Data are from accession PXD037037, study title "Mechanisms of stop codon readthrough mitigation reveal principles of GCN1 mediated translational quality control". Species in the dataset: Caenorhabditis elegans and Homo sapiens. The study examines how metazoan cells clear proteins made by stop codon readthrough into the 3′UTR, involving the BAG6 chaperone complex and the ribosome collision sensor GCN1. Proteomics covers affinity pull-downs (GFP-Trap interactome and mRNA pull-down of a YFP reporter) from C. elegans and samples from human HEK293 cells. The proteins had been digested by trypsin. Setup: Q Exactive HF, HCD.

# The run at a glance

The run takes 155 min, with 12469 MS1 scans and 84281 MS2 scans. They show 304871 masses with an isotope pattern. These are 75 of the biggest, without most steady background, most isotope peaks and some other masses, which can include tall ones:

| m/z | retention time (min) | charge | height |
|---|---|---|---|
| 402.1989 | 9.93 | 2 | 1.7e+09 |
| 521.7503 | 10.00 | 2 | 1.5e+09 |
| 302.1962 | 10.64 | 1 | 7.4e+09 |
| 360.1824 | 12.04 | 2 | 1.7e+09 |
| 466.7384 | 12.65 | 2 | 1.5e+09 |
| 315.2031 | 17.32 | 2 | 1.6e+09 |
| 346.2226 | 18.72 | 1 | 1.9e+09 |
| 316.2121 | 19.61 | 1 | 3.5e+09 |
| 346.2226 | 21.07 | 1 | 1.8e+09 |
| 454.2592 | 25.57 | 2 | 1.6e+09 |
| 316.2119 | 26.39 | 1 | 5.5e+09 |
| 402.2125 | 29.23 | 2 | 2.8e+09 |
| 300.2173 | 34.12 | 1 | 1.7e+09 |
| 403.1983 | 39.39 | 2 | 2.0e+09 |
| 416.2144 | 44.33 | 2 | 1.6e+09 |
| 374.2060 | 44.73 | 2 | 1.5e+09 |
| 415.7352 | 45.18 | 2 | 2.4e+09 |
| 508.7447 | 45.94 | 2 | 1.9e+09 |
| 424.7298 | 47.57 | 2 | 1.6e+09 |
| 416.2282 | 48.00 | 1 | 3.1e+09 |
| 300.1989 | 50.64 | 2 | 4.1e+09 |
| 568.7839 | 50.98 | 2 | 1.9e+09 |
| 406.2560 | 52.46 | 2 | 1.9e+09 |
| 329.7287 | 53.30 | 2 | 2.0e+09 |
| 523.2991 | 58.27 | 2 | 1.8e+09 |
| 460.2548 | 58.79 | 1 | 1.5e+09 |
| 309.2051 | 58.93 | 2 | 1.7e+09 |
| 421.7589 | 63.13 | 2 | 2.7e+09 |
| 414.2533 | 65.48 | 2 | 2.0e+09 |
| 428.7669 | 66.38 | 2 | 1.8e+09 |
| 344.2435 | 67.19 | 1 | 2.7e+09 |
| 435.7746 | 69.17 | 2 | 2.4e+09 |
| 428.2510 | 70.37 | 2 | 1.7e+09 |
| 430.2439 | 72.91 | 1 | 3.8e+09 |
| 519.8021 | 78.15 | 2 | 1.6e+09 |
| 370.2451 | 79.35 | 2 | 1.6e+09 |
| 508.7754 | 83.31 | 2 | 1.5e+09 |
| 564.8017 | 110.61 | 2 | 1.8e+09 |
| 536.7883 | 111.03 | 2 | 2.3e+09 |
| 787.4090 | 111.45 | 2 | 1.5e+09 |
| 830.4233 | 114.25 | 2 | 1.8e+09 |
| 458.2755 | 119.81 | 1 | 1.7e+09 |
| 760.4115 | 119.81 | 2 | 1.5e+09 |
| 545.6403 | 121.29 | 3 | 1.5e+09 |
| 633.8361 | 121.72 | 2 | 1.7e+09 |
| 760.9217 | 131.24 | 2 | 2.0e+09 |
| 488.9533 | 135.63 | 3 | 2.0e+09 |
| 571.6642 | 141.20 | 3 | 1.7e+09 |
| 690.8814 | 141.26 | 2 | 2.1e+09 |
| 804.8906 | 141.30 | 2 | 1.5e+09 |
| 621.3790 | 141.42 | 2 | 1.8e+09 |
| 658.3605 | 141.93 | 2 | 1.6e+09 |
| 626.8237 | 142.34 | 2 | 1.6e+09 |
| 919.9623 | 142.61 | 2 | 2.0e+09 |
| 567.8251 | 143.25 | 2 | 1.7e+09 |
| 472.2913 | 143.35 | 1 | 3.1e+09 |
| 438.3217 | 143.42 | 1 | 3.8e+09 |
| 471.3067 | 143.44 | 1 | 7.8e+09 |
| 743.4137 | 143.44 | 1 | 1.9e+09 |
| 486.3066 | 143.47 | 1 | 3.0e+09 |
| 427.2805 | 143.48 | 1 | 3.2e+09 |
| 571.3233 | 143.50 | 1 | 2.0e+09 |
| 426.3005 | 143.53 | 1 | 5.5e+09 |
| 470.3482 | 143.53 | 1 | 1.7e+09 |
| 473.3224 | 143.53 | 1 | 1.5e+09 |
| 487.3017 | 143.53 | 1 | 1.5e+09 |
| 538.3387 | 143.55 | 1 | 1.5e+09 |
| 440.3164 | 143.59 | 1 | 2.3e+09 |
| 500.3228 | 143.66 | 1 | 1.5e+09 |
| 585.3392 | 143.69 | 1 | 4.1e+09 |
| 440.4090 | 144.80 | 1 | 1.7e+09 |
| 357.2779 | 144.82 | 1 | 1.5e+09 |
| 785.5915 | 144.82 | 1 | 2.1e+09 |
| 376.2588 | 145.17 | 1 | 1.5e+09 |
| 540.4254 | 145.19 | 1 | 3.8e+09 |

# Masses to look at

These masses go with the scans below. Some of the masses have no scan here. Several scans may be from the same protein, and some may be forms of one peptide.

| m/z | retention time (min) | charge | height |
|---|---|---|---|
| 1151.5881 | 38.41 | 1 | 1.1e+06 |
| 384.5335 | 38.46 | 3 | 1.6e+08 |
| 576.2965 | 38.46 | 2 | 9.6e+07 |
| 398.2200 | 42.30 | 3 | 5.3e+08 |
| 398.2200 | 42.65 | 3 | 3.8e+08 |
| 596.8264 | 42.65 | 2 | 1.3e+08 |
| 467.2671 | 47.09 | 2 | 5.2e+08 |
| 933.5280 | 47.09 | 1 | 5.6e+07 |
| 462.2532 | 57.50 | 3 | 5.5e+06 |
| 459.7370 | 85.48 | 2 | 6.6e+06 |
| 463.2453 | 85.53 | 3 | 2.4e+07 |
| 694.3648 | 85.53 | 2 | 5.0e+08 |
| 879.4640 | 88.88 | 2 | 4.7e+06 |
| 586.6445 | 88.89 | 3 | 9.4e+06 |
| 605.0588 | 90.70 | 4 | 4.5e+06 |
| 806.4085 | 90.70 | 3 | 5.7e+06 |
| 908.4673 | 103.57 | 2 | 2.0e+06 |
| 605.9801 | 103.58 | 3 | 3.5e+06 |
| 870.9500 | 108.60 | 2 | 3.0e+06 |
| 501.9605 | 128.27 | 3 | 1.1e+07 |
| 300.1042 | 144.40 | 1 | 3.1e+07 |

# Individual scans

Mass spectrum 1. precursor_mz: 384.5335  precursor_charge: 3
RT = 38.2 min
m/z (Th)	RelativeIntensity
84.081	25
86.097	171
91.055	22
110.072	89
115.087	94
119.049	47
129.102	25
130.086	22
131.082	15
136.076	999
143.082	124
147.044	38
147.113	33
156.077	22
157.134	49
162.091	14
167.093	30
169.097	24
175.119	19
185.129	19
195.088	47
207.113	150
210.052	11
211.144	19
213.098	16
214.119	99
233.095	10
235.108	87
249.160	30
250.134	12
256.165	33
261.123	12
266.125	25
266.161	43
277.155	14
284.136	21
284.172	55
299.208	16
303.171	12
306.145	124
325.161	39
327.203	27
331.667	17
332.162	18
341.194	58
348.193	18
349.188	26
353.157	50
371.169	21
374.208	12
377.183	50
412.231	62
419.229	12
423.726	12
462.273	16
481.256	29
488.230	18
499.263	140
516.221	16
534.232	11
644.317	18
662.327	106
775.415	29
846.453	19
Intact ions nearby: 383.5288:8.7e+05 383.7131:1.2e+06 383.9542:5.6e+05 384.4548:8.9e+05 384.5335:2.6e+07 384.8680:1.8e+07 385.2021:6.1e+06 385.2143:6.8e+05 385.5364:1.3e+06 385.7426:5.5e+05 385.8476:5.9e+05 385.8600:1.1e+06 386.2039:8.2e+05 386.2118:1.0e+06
Possible identities: {"YAAALYSAGHK": "very high"}
Protein: Oligomycin sensitivity conferral protein (atp-3, Q7JNG1)
Explained peaks: 147.11: y1; 284.17: y2; 341.19: y3; 412.23: y4; 499.26: y5; 250.13: y5(2+); 662.33: y6; 331.67: y6(2+); 775.42: y7; 846.45: y8; 423.73: y8(2+); 235.11: b2; 306.15: b3; 377.18: b4; 129.10: y1-H2O; 130.09: y1-NH3; 266.16: y2-H2O; 481.26: y5-H2O; 644.32: y6-H2O; 207.11: a2; 349.19: a4; 115.09: internal-AA-CO; 143.08: internal-AA; 157.13: internal-AL-CO; 167.09: internal-GH-CO; 185.13: internal-AL; 195.09: internal-GH; 214.12: internal-AAA; 249.16: internal-LY-CO; 256.17: internal-AAL; 266.13: internal-AGH; 277.16: internal-LY; 327.20: internal-AAAL; 348.19: internal-ALY; 353.16: internal-SAGH; 419.23: internal-AALY; 84.08: Imm-K-NH3; 86.10: Imm-L/I; 110.07: Imm-H; 136.08: Imm-Y

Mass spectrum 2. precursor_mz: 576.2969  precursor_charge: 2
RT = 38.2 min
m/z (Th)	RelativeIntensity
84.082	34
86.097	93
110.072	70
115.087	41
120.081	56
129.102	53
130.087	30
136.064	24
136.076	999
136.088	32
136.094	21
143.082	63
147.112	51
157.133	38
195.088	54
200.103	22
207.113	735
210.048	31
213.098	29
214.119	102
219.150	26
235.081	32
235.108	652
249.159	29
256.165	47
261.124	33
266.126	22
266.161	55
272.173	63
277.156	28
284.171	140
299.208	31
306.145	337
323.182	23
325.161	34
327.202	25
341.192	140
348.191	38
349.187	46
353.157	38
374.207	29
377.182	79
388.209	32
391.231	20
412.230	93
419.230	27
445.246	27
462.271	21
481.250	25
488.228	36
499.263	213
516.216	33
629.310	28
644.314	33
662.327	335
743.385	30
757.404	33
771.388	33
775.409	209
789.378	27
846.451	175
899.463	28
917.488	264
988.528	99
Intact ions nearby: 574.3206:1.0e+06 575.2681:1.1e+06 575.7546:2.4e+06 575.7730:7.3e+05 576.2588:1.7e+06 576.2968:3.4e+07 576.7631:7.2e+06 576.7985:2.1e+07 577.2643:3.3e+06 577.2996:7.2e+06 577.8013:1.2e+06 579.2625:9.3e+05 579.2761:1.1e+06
The same neutral mass as scan 1, in a different charge state and at about the same time. Recurring here: scan 1's y1, y2, y3, y4, y5, y6, y7 and y8.
Possible identities: {"YAAALYSAGHK": "very high"}
Protein: Oligomycin sensitivity conferral protein (atp-3, Q7JNG1)
Explained peaks: 147.11: y1; 284.17: y2; 341.19: y3; 412.23: y4; 499.26: y5; 662.33: y6; 775.41: y7; 388.21: y7(2+); 846.45: y8; 917.49: y9; 988.53: y10; 235.11: b2; 306.15: b3; 377.18: b4; 129.10: y1-H2O; 130.09: y1-NH3; 266.16: y2-H2O; 323.18: y3-H2O; 481.25: y5-H2O; 644.31: y6-H2O; 757.40: y7-H2O; 207.11: a2; 349.19: a4; 115.09: internal-AA-CO; 143.08: internal-AA; 195.09: internal-GH; 214.12: internal-AAA; 249.16: internal-LY-CO; 256.17: internal-AAL; 266.13: internal-AGH; 277.16: internal-LY; 327.20: internal-AAAL; 348.19: internal-ALY; 353.16: internal-SAGH; 419.23: internal-AALY; 84.08: Imm-K-NH3; 86.10: Imm-L/I; 110.07: Imm-H; 136.08: Imm-Y

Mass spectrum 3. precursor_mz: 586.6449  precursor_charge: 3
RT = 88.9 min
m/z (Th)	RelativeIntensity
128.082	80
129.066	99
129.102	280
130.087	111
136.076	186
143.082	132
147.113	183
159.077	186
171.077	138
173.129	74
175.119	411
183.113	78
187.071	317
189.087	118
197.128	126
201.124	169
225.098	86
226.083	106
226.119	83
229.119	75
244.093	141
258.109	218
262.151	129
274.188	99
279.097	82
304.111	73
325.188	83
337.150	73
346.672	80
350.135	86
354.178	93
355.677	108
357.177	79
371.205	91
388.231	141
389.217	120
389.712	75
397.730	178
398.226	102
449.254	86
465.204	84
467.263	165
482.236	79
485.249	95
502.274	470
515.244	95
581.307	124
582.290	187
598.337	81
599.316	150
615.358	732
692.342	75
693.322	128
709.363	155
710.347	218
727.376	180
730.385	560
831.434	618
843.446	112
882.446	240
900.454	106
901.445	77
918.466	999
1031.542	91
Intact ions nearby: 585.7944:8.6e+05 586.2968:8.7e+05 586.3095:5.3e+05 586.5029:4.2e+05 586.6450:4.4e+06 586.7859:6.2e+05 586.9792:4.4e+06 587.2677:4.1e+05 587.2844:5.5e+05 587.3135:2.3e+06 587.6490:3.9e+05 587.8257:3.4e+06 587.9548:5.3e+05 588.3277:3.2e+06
Possible identities: {"QNKLDQISTDLNNVR": "very high"}
Protein: Oligomycin sensitivity conferral protein (atp-3, Q7JNG1)
Explained peaks: 175.12: y1; 274.19: y2; 388.23: y3; 502.27: y4; 615.36: y5; 730.39: y6; 831.43: y7; 918.47: y8; 1031.54: y9; 371.21: b3; 599.32: b5; 727.38: b6; 485.25: y4-NH3; 598.34: y5-NH3; 900.45: y8-H2O; 901.45: y8-NH3; 225.10: b2-H2O; 226.08: b2-NH3; 354.18: b3-NH3; 467.26: b4-NH3; 581.31: b5-H2O; 582.29: b5-NH3; 709.36: b6-H2O; 710.35: b6-NH3; 355.68: b6-NH3(2+); 171.08: internal-ST-H2O; 173.13: internal-IS-CO; 183.11: internal-IS-H2O; 189.09: internal-ST; 201.12: internal-IS; 229.12: internal-LD; 244.09: internal-DQ; 357.18: internal-LDQ

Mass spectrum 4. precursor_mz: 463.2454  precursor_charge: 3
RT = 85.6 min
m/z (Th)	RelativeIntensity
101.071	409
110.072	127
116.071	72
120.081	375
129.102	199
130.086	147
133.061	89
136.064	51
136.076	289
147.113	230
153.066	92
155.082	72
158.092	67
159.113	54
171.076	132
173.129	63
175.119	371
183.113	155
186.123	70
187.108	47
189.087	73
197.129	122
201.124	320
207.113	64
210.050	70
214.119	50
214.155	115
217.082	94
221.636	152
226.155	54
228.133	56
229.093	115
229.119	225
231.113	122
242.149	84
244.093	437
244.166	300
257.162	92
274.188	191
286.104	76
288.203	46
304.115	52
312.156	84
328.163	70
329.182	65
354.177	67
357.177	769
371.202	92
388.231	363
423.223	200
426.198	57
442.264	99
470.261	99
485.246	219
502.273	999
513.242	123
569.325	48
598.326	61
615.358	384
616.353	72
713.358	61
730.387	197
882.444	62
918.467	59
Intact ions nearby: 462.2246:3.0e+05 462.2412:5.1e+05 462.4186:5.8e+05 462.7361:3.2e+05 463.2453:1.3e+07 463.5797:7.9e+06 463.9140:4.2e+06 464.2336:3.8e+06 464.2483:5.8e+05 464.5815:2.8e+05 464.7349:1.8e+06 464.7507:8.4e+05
Compared with scan 3, this peptide measures about 370.20 Da lighter. Shared peaks include that scan's y1, y2, y3, y4, y5, y6 and y8. Moved by the same mass: scan 3's b5 to 229.12 (b2 here), b6 to 357.18 (b3 here).
Possible identities: {"LDQISTDLNNVR": "very high"}
Protein: Oligomycin sensitivity conferral protein (atp-3, Q7JNG1)
Explained peaks: 175.12: y1; 274.19: y2; 388.23: y3; 502.27: y4; 615.36: y5; 730.39: y6; 918.47: y8; 229.12: b2; 357.18: b3; 470.26: b4; 158.09: y1-NH3; 257.16: y2-NH3; 371.20: y3-NH3; 485.25: y4-NH3; 598.33: y5-NH3; 713.36: y6-NH3; 201.12: a2; 329.18: a3; 442.26: a4; 171.08: internal-ST-H2O; 186.12: internal-NV-CO; 189.09: internal-ST; 214.12: internal-NV; 214.16: internal-QI-CO; 217.08: internal-TD; 228.13: internal-LN; 229.09: internal-NN; 242.15: internal-QI; 244.09: internal-DQ; 286.10: internal-STD-H2O; 304.12: internal-STD; 328.16: internal-NNV; 101.07: Imm-Q

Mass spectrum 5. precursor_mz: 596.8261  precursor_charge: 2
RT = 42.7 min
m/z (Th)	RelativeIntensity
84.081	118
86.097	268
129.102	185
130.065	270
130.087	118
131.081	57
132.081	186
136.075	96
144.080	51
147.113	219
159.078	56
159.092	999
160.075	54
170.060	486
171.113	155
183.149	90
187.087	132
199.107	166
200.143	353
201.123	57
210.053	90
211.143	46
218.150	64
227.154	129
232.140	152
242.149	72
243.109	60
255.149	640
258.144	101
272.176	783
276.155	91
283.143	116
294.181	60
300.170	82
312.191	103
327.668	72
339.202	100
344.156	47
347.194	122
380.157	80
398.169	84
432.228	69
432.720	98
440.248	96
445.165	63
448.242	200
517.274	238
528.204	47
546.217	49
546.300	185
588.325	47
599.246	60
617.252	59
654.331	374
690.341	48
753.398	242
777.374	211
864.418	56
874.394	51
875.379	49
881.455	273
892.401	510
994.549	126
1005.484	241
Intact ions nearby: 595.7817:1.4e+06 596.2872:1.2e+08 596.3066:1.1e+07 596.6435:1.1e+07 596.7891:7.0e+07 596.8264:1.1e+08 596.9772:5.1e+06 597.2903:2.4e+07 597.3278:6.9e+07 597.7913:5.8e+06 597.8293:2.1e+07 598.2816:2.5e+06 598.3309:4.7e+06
Possible identities: {"TPIQVHGVEGR": "very high"}
Protein: Oligomycin sensitivity conferral protein (atp-3, Q7JNG1)
Explained peaks: 232.14: y2; 517.27: y5; 654.33: y6; 327.67: y6(2+); 753.40: y7; 881.46: y8; 994.55: y9; 546.30: y10(2+); 199.11: b2; 312.19: b3; 440.25: b4; 344.16: y3-NH3; 432.23: y8-H2O(2+); 432.72: y8-NH3(2+); 294.18: b3-H2O; 171.11: a2; 339.20: internal-PIQ; 86.10: Imm-L/I
Probably mixed in: WLDSNQTAEK/2 at m/z 596.29, with 147.11: y1; 276.16: y2; 300.17: b2; 347.19: y3; 448.24: y4; 690.34: y6; 777.37: y7; 892.40: y8; 1005.48: y9

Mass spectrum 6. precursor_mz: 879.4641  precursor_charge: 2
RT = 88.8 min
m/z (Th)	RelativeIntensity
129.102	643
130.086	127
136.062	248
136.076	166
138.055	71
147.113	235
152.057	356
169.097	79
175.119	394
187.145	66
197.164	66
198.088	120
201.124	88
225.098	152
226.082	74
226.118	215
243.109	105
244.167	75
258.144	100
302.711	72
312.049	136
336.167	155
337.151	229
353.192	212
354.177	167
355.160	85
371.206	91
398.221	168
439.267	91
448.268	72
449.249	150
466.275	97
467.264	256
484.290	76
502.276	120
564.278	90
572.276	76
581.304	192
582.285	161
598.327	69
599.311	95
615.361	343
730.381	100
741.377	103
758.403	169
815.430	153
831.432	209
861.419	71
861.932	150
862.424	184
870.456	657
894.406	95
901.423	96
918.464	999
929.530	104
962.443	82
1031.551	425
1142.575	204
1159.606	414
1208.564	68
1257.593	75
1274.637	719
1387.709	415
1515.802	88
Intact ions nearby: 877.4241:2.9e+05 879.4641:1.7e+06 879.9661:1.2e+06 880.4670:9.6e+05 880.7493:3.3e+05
Same neutral mass as scan 3, in a different charge state and at about the same time. Recurring here: that scan's b5, y1, y4, y5, y6, y7, y8 and y9.
Possible identities: {"QNKLDQISTDLNNVR": "very high"}
Protein: Oligomycin sensitivity conferral protein (atp-3, Q7JNG1)
Explained peaks: 175.12: y1; 502.28: y4; 615.36: y5; 730.38: y6; 831.43: y7; 918.46: y8; 1031.55: y9; 1159.61: y10; 1274.64: y11; 1387.71: y12; 1515.80: y13; 758.40: y13(2+); 815.43: y14(2+); 243.11: b2; 371.21: b3; 484.29: b4; 599.31: b5; 572.28: b10(2+); 598.33: y5-NH3; 901.42: y8-NH3; 1142.58: y10-NH3; 1257.59: y11-NH3; 225.10: b2-H2O; 226.08: b2-NH3; 353.19: b3-H2O; 354.18: b3-NH3; 466.28: b4-H2O; 467.26: b4-NH3; 581.30: b5-H2O; 582.29: b5-NH3; 870.46: p-H2O(2+); 201.12: internal-IS

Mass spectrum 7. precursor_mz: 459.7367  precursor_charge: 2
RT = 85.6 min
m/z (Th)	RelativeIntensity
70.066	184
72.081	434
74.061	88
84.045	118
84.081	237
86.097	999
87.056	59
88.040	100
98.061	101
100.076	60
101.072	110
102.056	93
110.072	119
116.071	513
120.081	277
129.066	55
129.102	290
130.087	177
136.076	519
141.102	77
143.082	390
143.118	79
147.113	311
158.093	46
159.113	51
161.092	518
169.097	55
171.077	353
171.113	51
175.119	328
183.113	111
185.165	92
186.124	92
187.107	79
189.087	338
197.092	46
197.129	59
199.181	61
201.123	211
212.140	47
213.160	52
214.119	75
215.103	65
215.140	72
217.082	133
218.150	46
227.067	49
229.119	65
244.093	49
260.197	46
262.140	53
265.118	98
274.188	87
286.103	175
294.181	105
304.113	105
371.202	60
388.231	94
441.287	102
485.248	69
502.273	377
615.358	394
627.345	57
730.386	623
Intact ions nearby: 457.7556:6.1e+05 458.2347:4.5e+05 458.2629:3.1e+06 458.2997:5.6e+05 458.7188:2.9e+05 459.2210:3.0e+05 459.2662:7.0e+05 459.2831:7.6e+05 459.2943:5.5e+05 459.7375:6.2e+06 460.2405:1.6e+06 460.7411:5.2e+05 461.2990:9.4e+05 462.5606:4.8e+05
Relative to scan 4, this peptide measures about 469.26 Da lighter. The peaks in common include scan 4's y1, y2, y3, y4, y5 and y6.
Possible identities: {"STDLNNVR": "very high"}
Protein: Oligomycin sensitivity conferral protein (atp-3, Q7JNG1)
Explained peaks: 175.12: y1; 274.19: y2; 388.23: y3; 502.27: y4; 615.36: y5; 730.39: y6; 189.09: b2; 304.11: b3; 158.09: y1-NH3; 371.20: y3-NH3; 485.25: y4-NH3; 171.08: b2-H2O; 286.10: b3-H2O; 161.09: a2; 186.12: internal-NV-CO; 201.12: internal-DL-CO; 214.12: internal-NV; 217.08: internal-TD; 229.12: internal-DL; 72.08: Imm-V; 74.06: Imm-T; 86.10: Imm-L/I; 87.06: Imm-N; 88.04: Imm-D

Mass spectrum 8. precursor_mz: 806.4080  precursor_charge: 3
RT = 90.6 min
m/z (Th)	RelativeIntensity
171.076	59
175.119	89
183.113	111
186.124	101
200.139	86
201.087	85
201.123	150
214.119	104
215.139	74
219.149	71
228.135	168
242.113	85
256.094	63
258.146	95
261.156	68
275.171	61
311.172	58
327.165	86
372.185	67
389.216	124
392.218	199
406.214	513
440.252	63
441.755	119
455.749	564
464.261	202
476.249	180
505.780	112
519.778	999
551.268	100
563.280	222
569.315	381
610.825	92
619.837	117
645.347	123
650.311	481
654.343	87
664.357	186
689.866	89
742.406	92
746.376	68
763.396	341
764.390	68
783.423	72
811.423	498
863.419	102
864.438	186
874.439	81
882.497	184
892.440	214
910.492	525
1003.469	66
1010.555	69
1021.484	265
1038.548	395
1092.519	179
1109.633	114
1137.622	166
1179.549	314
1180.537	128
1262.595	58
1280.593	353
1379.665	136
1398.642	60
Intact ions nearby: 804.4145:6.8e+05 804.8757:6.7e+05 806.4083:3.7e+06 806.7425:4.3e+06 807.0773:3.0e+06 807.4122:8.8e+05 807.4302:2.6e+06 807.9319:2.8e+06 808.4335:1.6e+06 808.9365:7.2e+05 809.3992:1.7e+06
Possible identities: {"AHRGELFVQVTSAEELSSSNQK": "very high"}
Protein: Oligomycin sensitivity conferral protein (atp-3, Q7JNG1)
Explained peaks: 275.17: y2; 389.22: y3; 476.25: y4; 563.28: y5; 650.31: y6; 763.40: y7; 892.44: y8; 1021.48: y9; 1092.52: y10; 1179.55: y11; 1280.59: y12; 1379.67: y13; 551.27: b5; 664.36: b6; 811.42: b7; 406.21: b7(2+); 910.49: b8; 455.75: b8(2+); 1038.55: b9; 519.78: b9(2+); 1137.62: b10; 569.32: b10(2+); 619.84: b11(2+); 258.15: y2-NH3; 372.19: y3-NH3; 746.38: y7-NH3; 874.44: y8-H2O; 1003.47: y9-H2O; 1262.60: y12-H2O; 610.83: b11-H2O(2+); 654.34: b12-H2O(2+); 689.87: b13-H2O(2+); 783.42: a7; 882.50: a8; 1010.56: a9; 183.11: internal-VT-H2O; 200.14: internal-VQ-CO; 201.09: internal-AE; 201.12: internal-VT; 228.14: internal-VQ

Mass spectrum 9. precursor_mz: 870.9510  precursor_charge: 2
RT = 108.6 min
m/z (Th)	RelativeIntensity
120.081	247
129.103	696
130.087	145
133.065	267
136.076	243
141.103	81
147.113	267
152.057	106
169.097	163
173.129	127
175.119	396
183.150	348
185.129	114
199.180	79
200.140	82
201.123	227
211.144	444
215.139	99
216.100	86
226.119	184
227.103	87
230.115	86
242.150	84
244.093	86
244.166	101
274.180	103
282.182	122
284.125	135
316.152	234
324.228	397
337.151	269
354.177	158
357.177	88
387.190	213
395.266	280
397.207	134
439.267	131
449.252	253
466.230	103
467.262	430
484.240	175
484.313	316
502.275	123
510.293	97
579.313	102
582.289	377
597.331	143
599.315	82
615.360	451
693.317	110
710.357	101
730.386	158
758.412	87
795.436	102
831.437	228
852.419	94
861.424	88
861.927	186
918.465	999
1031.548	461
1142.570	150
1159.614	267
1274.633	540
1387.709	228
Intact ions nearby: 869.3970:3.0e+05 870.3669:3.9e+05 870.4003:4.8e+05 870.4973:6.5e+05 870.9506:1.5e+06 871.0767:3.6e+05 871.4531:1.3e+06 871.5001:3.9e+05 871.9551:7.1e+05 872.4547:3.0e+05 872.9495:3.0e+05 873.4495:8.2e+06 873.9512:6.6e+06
Against scan 3, this peptide measures about 17.03 Da lighter. Shared peaks include that scan's y1, y4, y5, y6, y7, y8 and y9. Moved by the same mass: scan 3's b3 to 354.18, b5 to 582.29, b6 to 710.36.
Possible identities: {"[Gln->pyro-Glu]-QNKLDQISTDLNNVR": "very high"}
Protein: Oligomycin sensitivity conferral protein (atp-3, Q7JNG1)
Explained peaks: 175.12: y1; 502.28: y4; 615.36: y5; 730.39: y6; 831.44: y7; 918.47: y8; 1031.55: y9; 1159.61: y10; 1274.63: y11; 1387.71: y12; 758.41: y13(2+); 354.18: b3; 467.26: b4; 582.29: b5; 710.36: b6; 1142.57: y10-NH3; 337.15: b3-NH3; 449.25: b4-H2O; 693.32: b6-NH3; 439.27: a4; 173.13: internal-IS-CO; 201.12: internal-IS; 216.10: internal-DQ-CO; 242.15: internal-QI; 244.09: internal-DQ; 357.18: internal-LDQ

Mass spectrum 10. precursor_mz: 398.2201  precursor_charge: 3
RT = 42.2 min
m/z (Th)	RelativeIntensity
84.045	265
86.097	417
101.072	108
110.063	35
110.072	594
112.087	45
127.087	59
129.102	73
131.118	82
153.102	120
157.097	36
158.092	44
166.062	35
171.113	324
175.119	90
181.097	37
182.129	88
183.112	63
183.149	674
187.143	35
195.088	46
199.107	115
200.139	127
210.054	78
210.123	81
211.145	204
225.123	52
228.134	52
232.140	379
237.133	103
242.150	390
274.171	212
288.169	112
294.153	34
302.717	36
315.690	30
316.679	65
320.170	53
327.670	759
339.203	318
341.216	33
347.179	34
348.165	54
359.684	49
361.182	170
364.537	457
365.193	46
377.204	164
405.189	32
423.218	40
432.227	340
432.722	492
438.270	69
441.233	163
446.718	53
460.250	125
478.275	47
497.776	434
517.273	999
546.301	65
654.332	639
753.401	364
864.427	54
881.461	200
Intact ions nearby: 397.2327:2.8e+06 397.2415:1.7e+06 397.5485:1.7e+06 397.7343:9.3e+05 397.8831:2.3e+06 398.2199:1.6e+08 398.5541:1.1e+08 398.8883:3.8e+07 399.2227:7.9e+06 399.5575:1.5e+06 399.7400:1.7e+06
Same neutral mass as scan 5, in a different charge state and at about the same time. The peaks in common include that scan's b2, y2, y5, y6, y6(2+), y7, y8 and y10(2+).
Possible identities: {"TPIQVHGVEGR": "very high"}
Protein: Oligomycin sensitivity conferral protein (atp-3, Q7JNG1)
Explained peaks: 175.12: y1; 232.14: y2; 361.18: y3; 181.10: y3(2+); 460.25: y4; 517.27: y5; 654.33: y6; 327.67: y6(2+); 753.40: y7; 377.20: y7(2+); 881.46: y8; 441.23: y8(2+); 497.78: y9(2+); 546.30: y10(2+); 364.54: y10(3+); 199.11: b2; 158.09: y1-NH3; 864.43: y8-NH3; 432.23: y8-H2O(2+); 432.72: y8-NH3(2+); 171.11: a2; 129.10: internal-GV-CO; 157.10: internal-GV; 183.15: internal-PI-CO; 195.09: internal-HG; 200.14: internal-QV-CO; 211.15: internal-PI; 228.13: internal-QV; 237.13: internal-VH; 242.15: internal-IQ; 339.20: internal-PIQ; 341.22: internal-IQV; 365.19: internal-QVH; 438.27: internal-PIQV; 478.28: internal-IQVH; 84.05: Imm-E-H2O; 86.10: Imm-L/I; 101.07: Imm-Q; 110.07: Imm-H; 112.09: Imm-R-NH3

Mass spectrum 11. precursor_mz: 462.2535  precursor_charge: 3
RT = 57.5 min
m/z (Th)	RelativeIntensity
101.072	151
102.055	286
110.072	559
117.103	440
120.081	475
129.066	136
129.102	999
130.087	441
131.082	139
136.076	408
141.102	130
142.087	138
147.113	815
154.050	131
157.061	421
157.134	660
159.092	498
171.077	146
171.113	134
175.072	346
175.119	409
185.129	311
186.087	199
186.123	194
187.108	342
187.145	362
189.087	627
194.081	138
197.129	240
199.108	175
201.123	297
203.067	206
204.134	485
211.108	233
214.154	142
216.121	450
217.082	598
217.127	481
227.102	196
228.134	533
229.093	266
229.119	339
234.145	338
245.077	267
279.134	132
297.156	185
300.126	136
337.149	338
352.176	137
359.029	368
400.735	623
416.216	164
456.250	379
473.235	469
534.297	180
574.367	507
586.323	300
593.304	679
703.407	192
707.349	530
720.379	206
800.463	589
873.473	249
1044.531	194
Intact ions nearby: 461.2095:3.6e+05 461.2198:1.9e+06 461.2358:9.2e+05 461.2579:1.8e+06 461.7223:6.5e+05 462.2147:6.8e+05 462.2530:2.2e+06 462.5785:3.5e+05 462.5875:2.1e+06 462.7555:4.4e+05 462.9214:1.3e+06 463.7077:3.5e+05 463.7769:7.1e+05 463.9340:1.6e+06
Possible identities: {"VQIDEPESAIRK": "very high"}
Protein: Glucosidase II subunit alpha (aagr-3, Q9U3F8)
Explained peaks: 147.11: y1; 574.37: y5; 703.41: y6; 800.46: y7; 400.74: y7(2+); 1044.53: y9; 228.13: b2; 456.25: b4; 129.10: y1-H2O; 130.09: y1-NH3; 211.11: b2-NH3; 101.07: Imm-Q; 102.06: Imm-E

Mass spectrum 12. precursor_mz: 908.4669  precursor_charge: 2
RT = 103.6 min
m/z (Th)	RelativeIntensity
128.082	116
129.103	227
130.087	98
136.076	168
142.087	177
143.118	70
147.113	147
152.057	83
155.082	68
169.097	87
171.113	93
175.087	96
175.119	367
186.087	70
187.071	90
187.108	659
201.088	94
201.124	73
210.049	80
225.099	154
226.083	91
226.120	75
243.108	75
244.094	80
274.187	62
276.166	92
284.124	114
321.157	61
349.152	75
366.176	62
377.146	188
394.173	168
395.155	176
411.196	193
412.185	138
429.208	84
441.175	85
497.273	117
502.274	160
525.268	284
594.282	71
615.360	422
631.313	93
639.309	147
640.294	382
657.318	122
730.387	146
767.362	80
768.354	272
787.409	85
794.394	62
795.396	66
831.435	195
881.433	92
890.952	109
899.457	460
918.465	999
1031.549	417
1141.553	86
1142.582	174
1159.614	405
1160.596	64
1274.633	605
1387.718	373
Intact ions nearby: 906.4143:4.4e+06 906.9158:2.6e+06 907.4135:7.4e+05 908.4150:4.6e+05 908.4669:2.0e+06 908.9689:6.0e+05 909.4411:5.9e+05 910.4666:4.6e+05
Against scan 6, the neutral mass is about 58.01 Da heavier. The peaks in common include scan 6's y5, y6, y7, y8, y9, y10, y11 and y12. Moved by the same mass, divided by the ion's charge: scan 6's b3 to 429.21, b5 to 657.32, y13(2+) to 787.41.
Possible identities: {"QNK[Carboxymethyl]LDQISTDLNNVR": "moderate"}
Protein: Oligomycin sensitivity conferral protein (atp-3, Q7JNG1), if the peptide is right
Explained peaks: 175.12: y1; 274.19: y2; 502.27: y4; 615.36: y5; 730.39: y6; 831.44: y7; 918.47: y8; 1031.55: y9; 1159.61: y10; 1274.63: y11; 1387.72: y12; 787.41: y13(2+); 243.11: b2; 429.21: b3; 657.32: b5; 1142.58: y10-NH3; 225.10: b2-H2O; 226.08: b2-NH3; 411.20: b3-H2O; 412.19: b3-NH3; 525.27: b4-NH3; 639.31: b5-H2O; 640.29: b5-NH3; 767.36: b6-H2O; 768.35: b6-NH3; 881.43: b7-NH3; 899.46: p-H2O(2+); 201.12: internal-IS; 244.09: internal-DQ

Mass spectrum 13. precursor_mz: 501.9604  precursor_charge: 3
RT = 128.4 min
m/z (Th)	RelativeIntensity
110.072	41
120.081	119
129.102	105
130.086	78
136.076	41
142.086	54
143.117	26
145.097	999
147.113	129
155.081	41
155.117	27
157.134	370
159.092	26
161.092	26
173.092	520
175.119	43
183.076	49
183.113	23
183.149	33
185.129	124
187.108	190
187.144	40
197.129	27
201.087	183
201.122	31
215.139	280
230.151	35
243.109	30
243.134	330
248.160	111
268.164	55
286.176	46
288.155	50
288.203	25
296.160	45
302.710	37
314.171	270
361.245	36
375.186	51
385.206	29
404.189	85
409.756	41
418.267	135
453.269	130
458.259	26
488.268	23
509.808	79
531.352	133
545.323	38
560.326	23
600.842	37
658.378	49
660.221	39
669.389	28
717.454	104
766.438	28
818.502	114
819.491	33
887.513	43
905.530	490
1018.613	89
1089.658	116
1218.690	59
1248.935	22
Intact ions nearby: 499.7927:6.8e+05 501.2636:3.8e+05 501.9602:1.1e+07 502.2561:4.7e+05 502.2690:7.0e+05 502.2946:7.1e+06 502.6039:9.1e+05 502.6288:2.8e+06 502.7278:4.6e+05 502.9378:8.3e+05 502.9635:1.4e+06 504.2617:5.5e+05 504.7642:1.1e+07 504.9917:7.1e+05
Possible identities: {"TAIEAISTK[Carboxymethyl]LGLTK": "moderate"}
Protein: Oligomycin sensitivity conferral protein (atp-3, Q7JNG1), if the peptide is right
Explained peaks: 147.11: y1; 248.16: y2; 361.25: y3; 418.27: y4; 531.35: y5; 717.45: y6; 818.50: y7; 409.76: y7(2+); 905.53: y8; 453.27: y8(2+); 1018.61: y9; 509.81: y9(2+); 1089.66: y10; 545.32: y10(2+); 1218.69: y11; 173.09: b2; 286.18: b3; 129.10: y1-H2O; 130.09: y1-NH3; 230.15: y2-H2O; 201.12: y4-NH3(2+); 887.51: y8-H2O; 600.84: y11-H2O(2+); 155.08: b2-H2O; 268.16: b3-H2O; 145.10: a2; 157.13: internal-AI-CO; 183.08: internal-EA-H2O; 185.13: internal-AI; 187.14: internal-LT-CO; 197.13: internal-LT-H2O; 201.09: internal-EA; 215.14: internal-LT; 243.13: internal-IE; 288.16: internal-TK[Carboxymethyl]; 296.16: internal-AIE-H2O; 314.17: internal-AIE; 375.19: internal-STK[Carboxymethyl]; 385.21: internal-AIEA; 458.26: internal-TK[Carboxymethyl]LG; 488.27: internal-ISTK[Carboxymethyl]

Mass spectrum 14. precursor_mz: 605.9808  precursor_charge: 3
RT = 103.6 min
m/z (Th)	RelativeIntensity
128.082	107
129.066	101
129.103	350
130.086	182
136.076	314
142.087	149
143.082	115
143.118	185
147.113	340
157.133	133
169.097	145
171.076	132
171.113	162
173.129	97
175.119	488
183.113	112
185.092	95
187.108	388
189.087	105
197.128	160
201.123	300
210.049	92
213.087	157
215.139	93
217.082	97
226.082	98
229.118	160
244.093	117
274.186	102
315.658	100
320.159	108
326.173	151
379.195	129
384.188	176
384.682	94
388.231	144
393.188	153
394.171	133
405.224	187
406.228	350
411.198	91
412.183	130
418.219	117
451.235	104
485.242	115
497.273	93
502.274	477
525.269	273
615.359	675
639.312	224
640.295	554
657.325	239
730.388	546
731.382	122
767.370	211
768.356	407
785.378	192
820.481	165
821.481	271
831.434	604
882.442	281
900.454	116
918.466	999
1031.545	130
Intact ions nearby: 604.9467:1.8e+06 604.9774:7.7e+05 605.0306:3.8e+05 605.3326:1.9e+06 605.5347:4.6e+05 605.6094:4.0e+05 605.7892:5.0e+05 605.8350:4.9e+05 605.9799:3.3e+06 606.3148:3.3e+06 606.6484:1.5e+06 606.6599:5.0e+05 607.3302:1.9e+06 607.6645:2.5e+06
Against scan 6, the neutral mass is about 58.01 Da heavier. The peaks in common include scan 6's y1, y4, y5, y6, y7, y8 and y9. Shifted by that mass: that scan's b5 to 657.33.
Possible identities: {"QNK[Carboxymethyl]LDQISTDLNNVR": "moderate"}
Protein: Oligomycin sensitivity conferral protein (atp-3, Q7JNG1), if the peptide is right
Explained peaks: 175.12: y1; 274.19: y2; 388.23: y3; 502.27: y4; 615.36: y5; 730.39: y6; 831.43: y7; 918.47: y8; 1031.55: y9; 657.33: b5; 785.38: b6; 485.24: y4-NH3; 900.45: y8-H2O; 226.08: b2-NH3; 411.20: b3-H2O; 412.18: b3-NH3; 525.27: b4-NH3; 639.31: b5-H2O; 640.30: b5-NH3; 320.16: b5-H2O(2+); 767.37: b6-H2O; 768.36: b6-NH3; 384.19: b6-H2O(2+); 384.68: b6-NH3(2+); 171.08: internal-ST-H2O; 173.13: internal-IS-CO; 183.11: internal-IS-H2O; 189.09: internal-ST; 201.12: internal-IS; 217.08: internal-TD; 229.12: internal-LD; 244.09: internal-DQ

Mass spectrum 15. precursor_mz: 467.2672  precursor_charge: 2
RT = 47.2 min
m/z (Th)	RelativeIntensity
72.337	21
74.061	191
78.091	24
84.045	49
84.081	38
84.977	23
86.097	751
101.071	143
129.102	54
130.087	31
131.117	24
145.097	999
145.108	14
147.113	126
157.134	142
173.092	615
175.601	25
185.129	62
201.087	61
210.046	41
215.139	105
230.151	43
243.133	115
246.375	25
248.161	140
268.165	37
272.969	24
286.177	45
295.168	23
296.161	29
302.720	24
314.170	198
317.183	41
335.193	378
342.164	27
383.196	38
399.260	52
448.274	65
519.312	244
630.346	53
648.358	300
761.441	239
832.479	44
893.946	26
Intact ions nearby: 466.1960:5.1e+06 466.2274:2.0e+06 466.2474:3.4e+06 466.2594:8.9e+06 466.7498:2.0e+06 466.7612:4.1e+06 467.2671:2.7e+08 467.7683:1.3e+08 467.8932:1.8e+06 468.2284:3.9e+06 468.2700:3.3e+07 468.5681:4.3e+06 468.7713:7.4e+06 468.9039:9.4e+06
Possible identities: {"TAIEAISTK": "very high"}
Protein: Oligomycin sensitivity conferral protein (atp-3, Q7JNG1)
Explained peaks: 147.11: y1; 248.16: y2; 335.19: y3; 448.27: y4; 519.31: y5; 648.36: y6; 761.44: y7; 832.48: y8; 173.09: b2; 286.18: b3; 129.10: y1-H2O; 130.09: y1-NH3; 230.15: y2-H2O; 317.18: y3-H2O; 630.35: y6-H2O; 268.17: b3-H2O; 74.06: a1; 145.10: a2; 157.13: internal-AI-CO; 185.13: internal-AI; 201.09: internal-EA; 215.14: internal-IE-CO; 243.13: internal-IE; 296.16: internal-AIE-H2O; 314.17: internal-AIE; 84.05: Imm-E-H2O; 84.08: Imm-K-NH3; 86.10: Imm-L/I

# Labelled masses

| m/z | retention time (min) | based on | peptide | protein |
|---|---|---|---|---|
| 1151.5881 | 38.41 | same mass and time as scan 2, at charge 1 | YAAALYSAGHK | atp-3 |
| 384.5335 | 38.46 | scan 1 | YAAALYSAGHK | atp-3 |
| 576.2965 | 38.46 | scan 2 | YAAALYSAGHK | atp-3 |
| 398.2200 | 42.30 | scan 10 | TPIQVHGVEGR | atp-3 |
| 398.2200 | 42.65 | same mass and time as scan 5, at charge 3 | TPIQVHGVEGR | atp-3 |
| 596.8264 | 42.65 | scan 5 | TPIQVHGVEGR | atp-3 |
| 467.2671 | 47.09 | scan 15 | TAIEAISTK | atp-3 |
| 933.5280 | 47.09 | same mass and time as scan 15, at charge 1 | TAIEAISTK | atp-3 |
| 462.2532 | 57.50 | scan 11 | VQIDEPESAIRK | aagr-3 |
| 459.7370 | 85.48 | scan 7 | STDLNNVR | atp-3 |
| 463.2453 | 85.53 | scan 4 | LDQISTDLNNVR | atp-3 |
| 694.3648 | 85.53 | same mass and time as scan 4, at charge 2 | LDQISTDLNNVR | atp-3 |
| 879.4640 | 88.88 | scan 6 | QNKLDQISTDLNNVR | atp-3 |
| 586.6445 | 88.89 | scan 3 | QNKLDQISTDLNNVR | atp-3 |
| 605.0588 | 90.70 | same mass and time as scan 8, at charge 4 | AHRGELFVQVTSAEELSSSNQK | atp-3 |
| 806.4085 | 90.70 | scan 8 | AHRGELFVQVTSAEELSSSNQK | atp-3 |
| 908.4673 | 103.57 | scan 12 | QNK[Carboxymethyl]LDQISTDLNNVR (uncertain) | atp-3, if the peptide is right |
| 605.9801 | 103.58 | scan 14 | QNK[Carboxymethyl]LDQISTDLNNVR (uncertain) | atp-3, if the peptide is right |
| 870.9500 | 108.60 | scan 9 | [Gln->pyro-Glu]-QNKLDQISTDLNNVR | atp-3 |
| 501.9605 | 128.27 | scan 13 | TAIEAISTK[Carboxymethyl]LGLTK (uncertain) | atp-3, if the peptide is right |
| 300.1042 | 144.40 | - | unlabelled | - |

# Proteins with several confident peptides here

- Scans 1, 2, 3, 4, 5, 6, 7, 8, 9, 10 and 15: 7 peptides of Oligomycin sensitivity conferral protein (atp-3, Q7JNG1). These scans cover residues 44-80, 105-113 and 149-170 of its 228 residues. Scans 12, 13 and 14 may belong here too.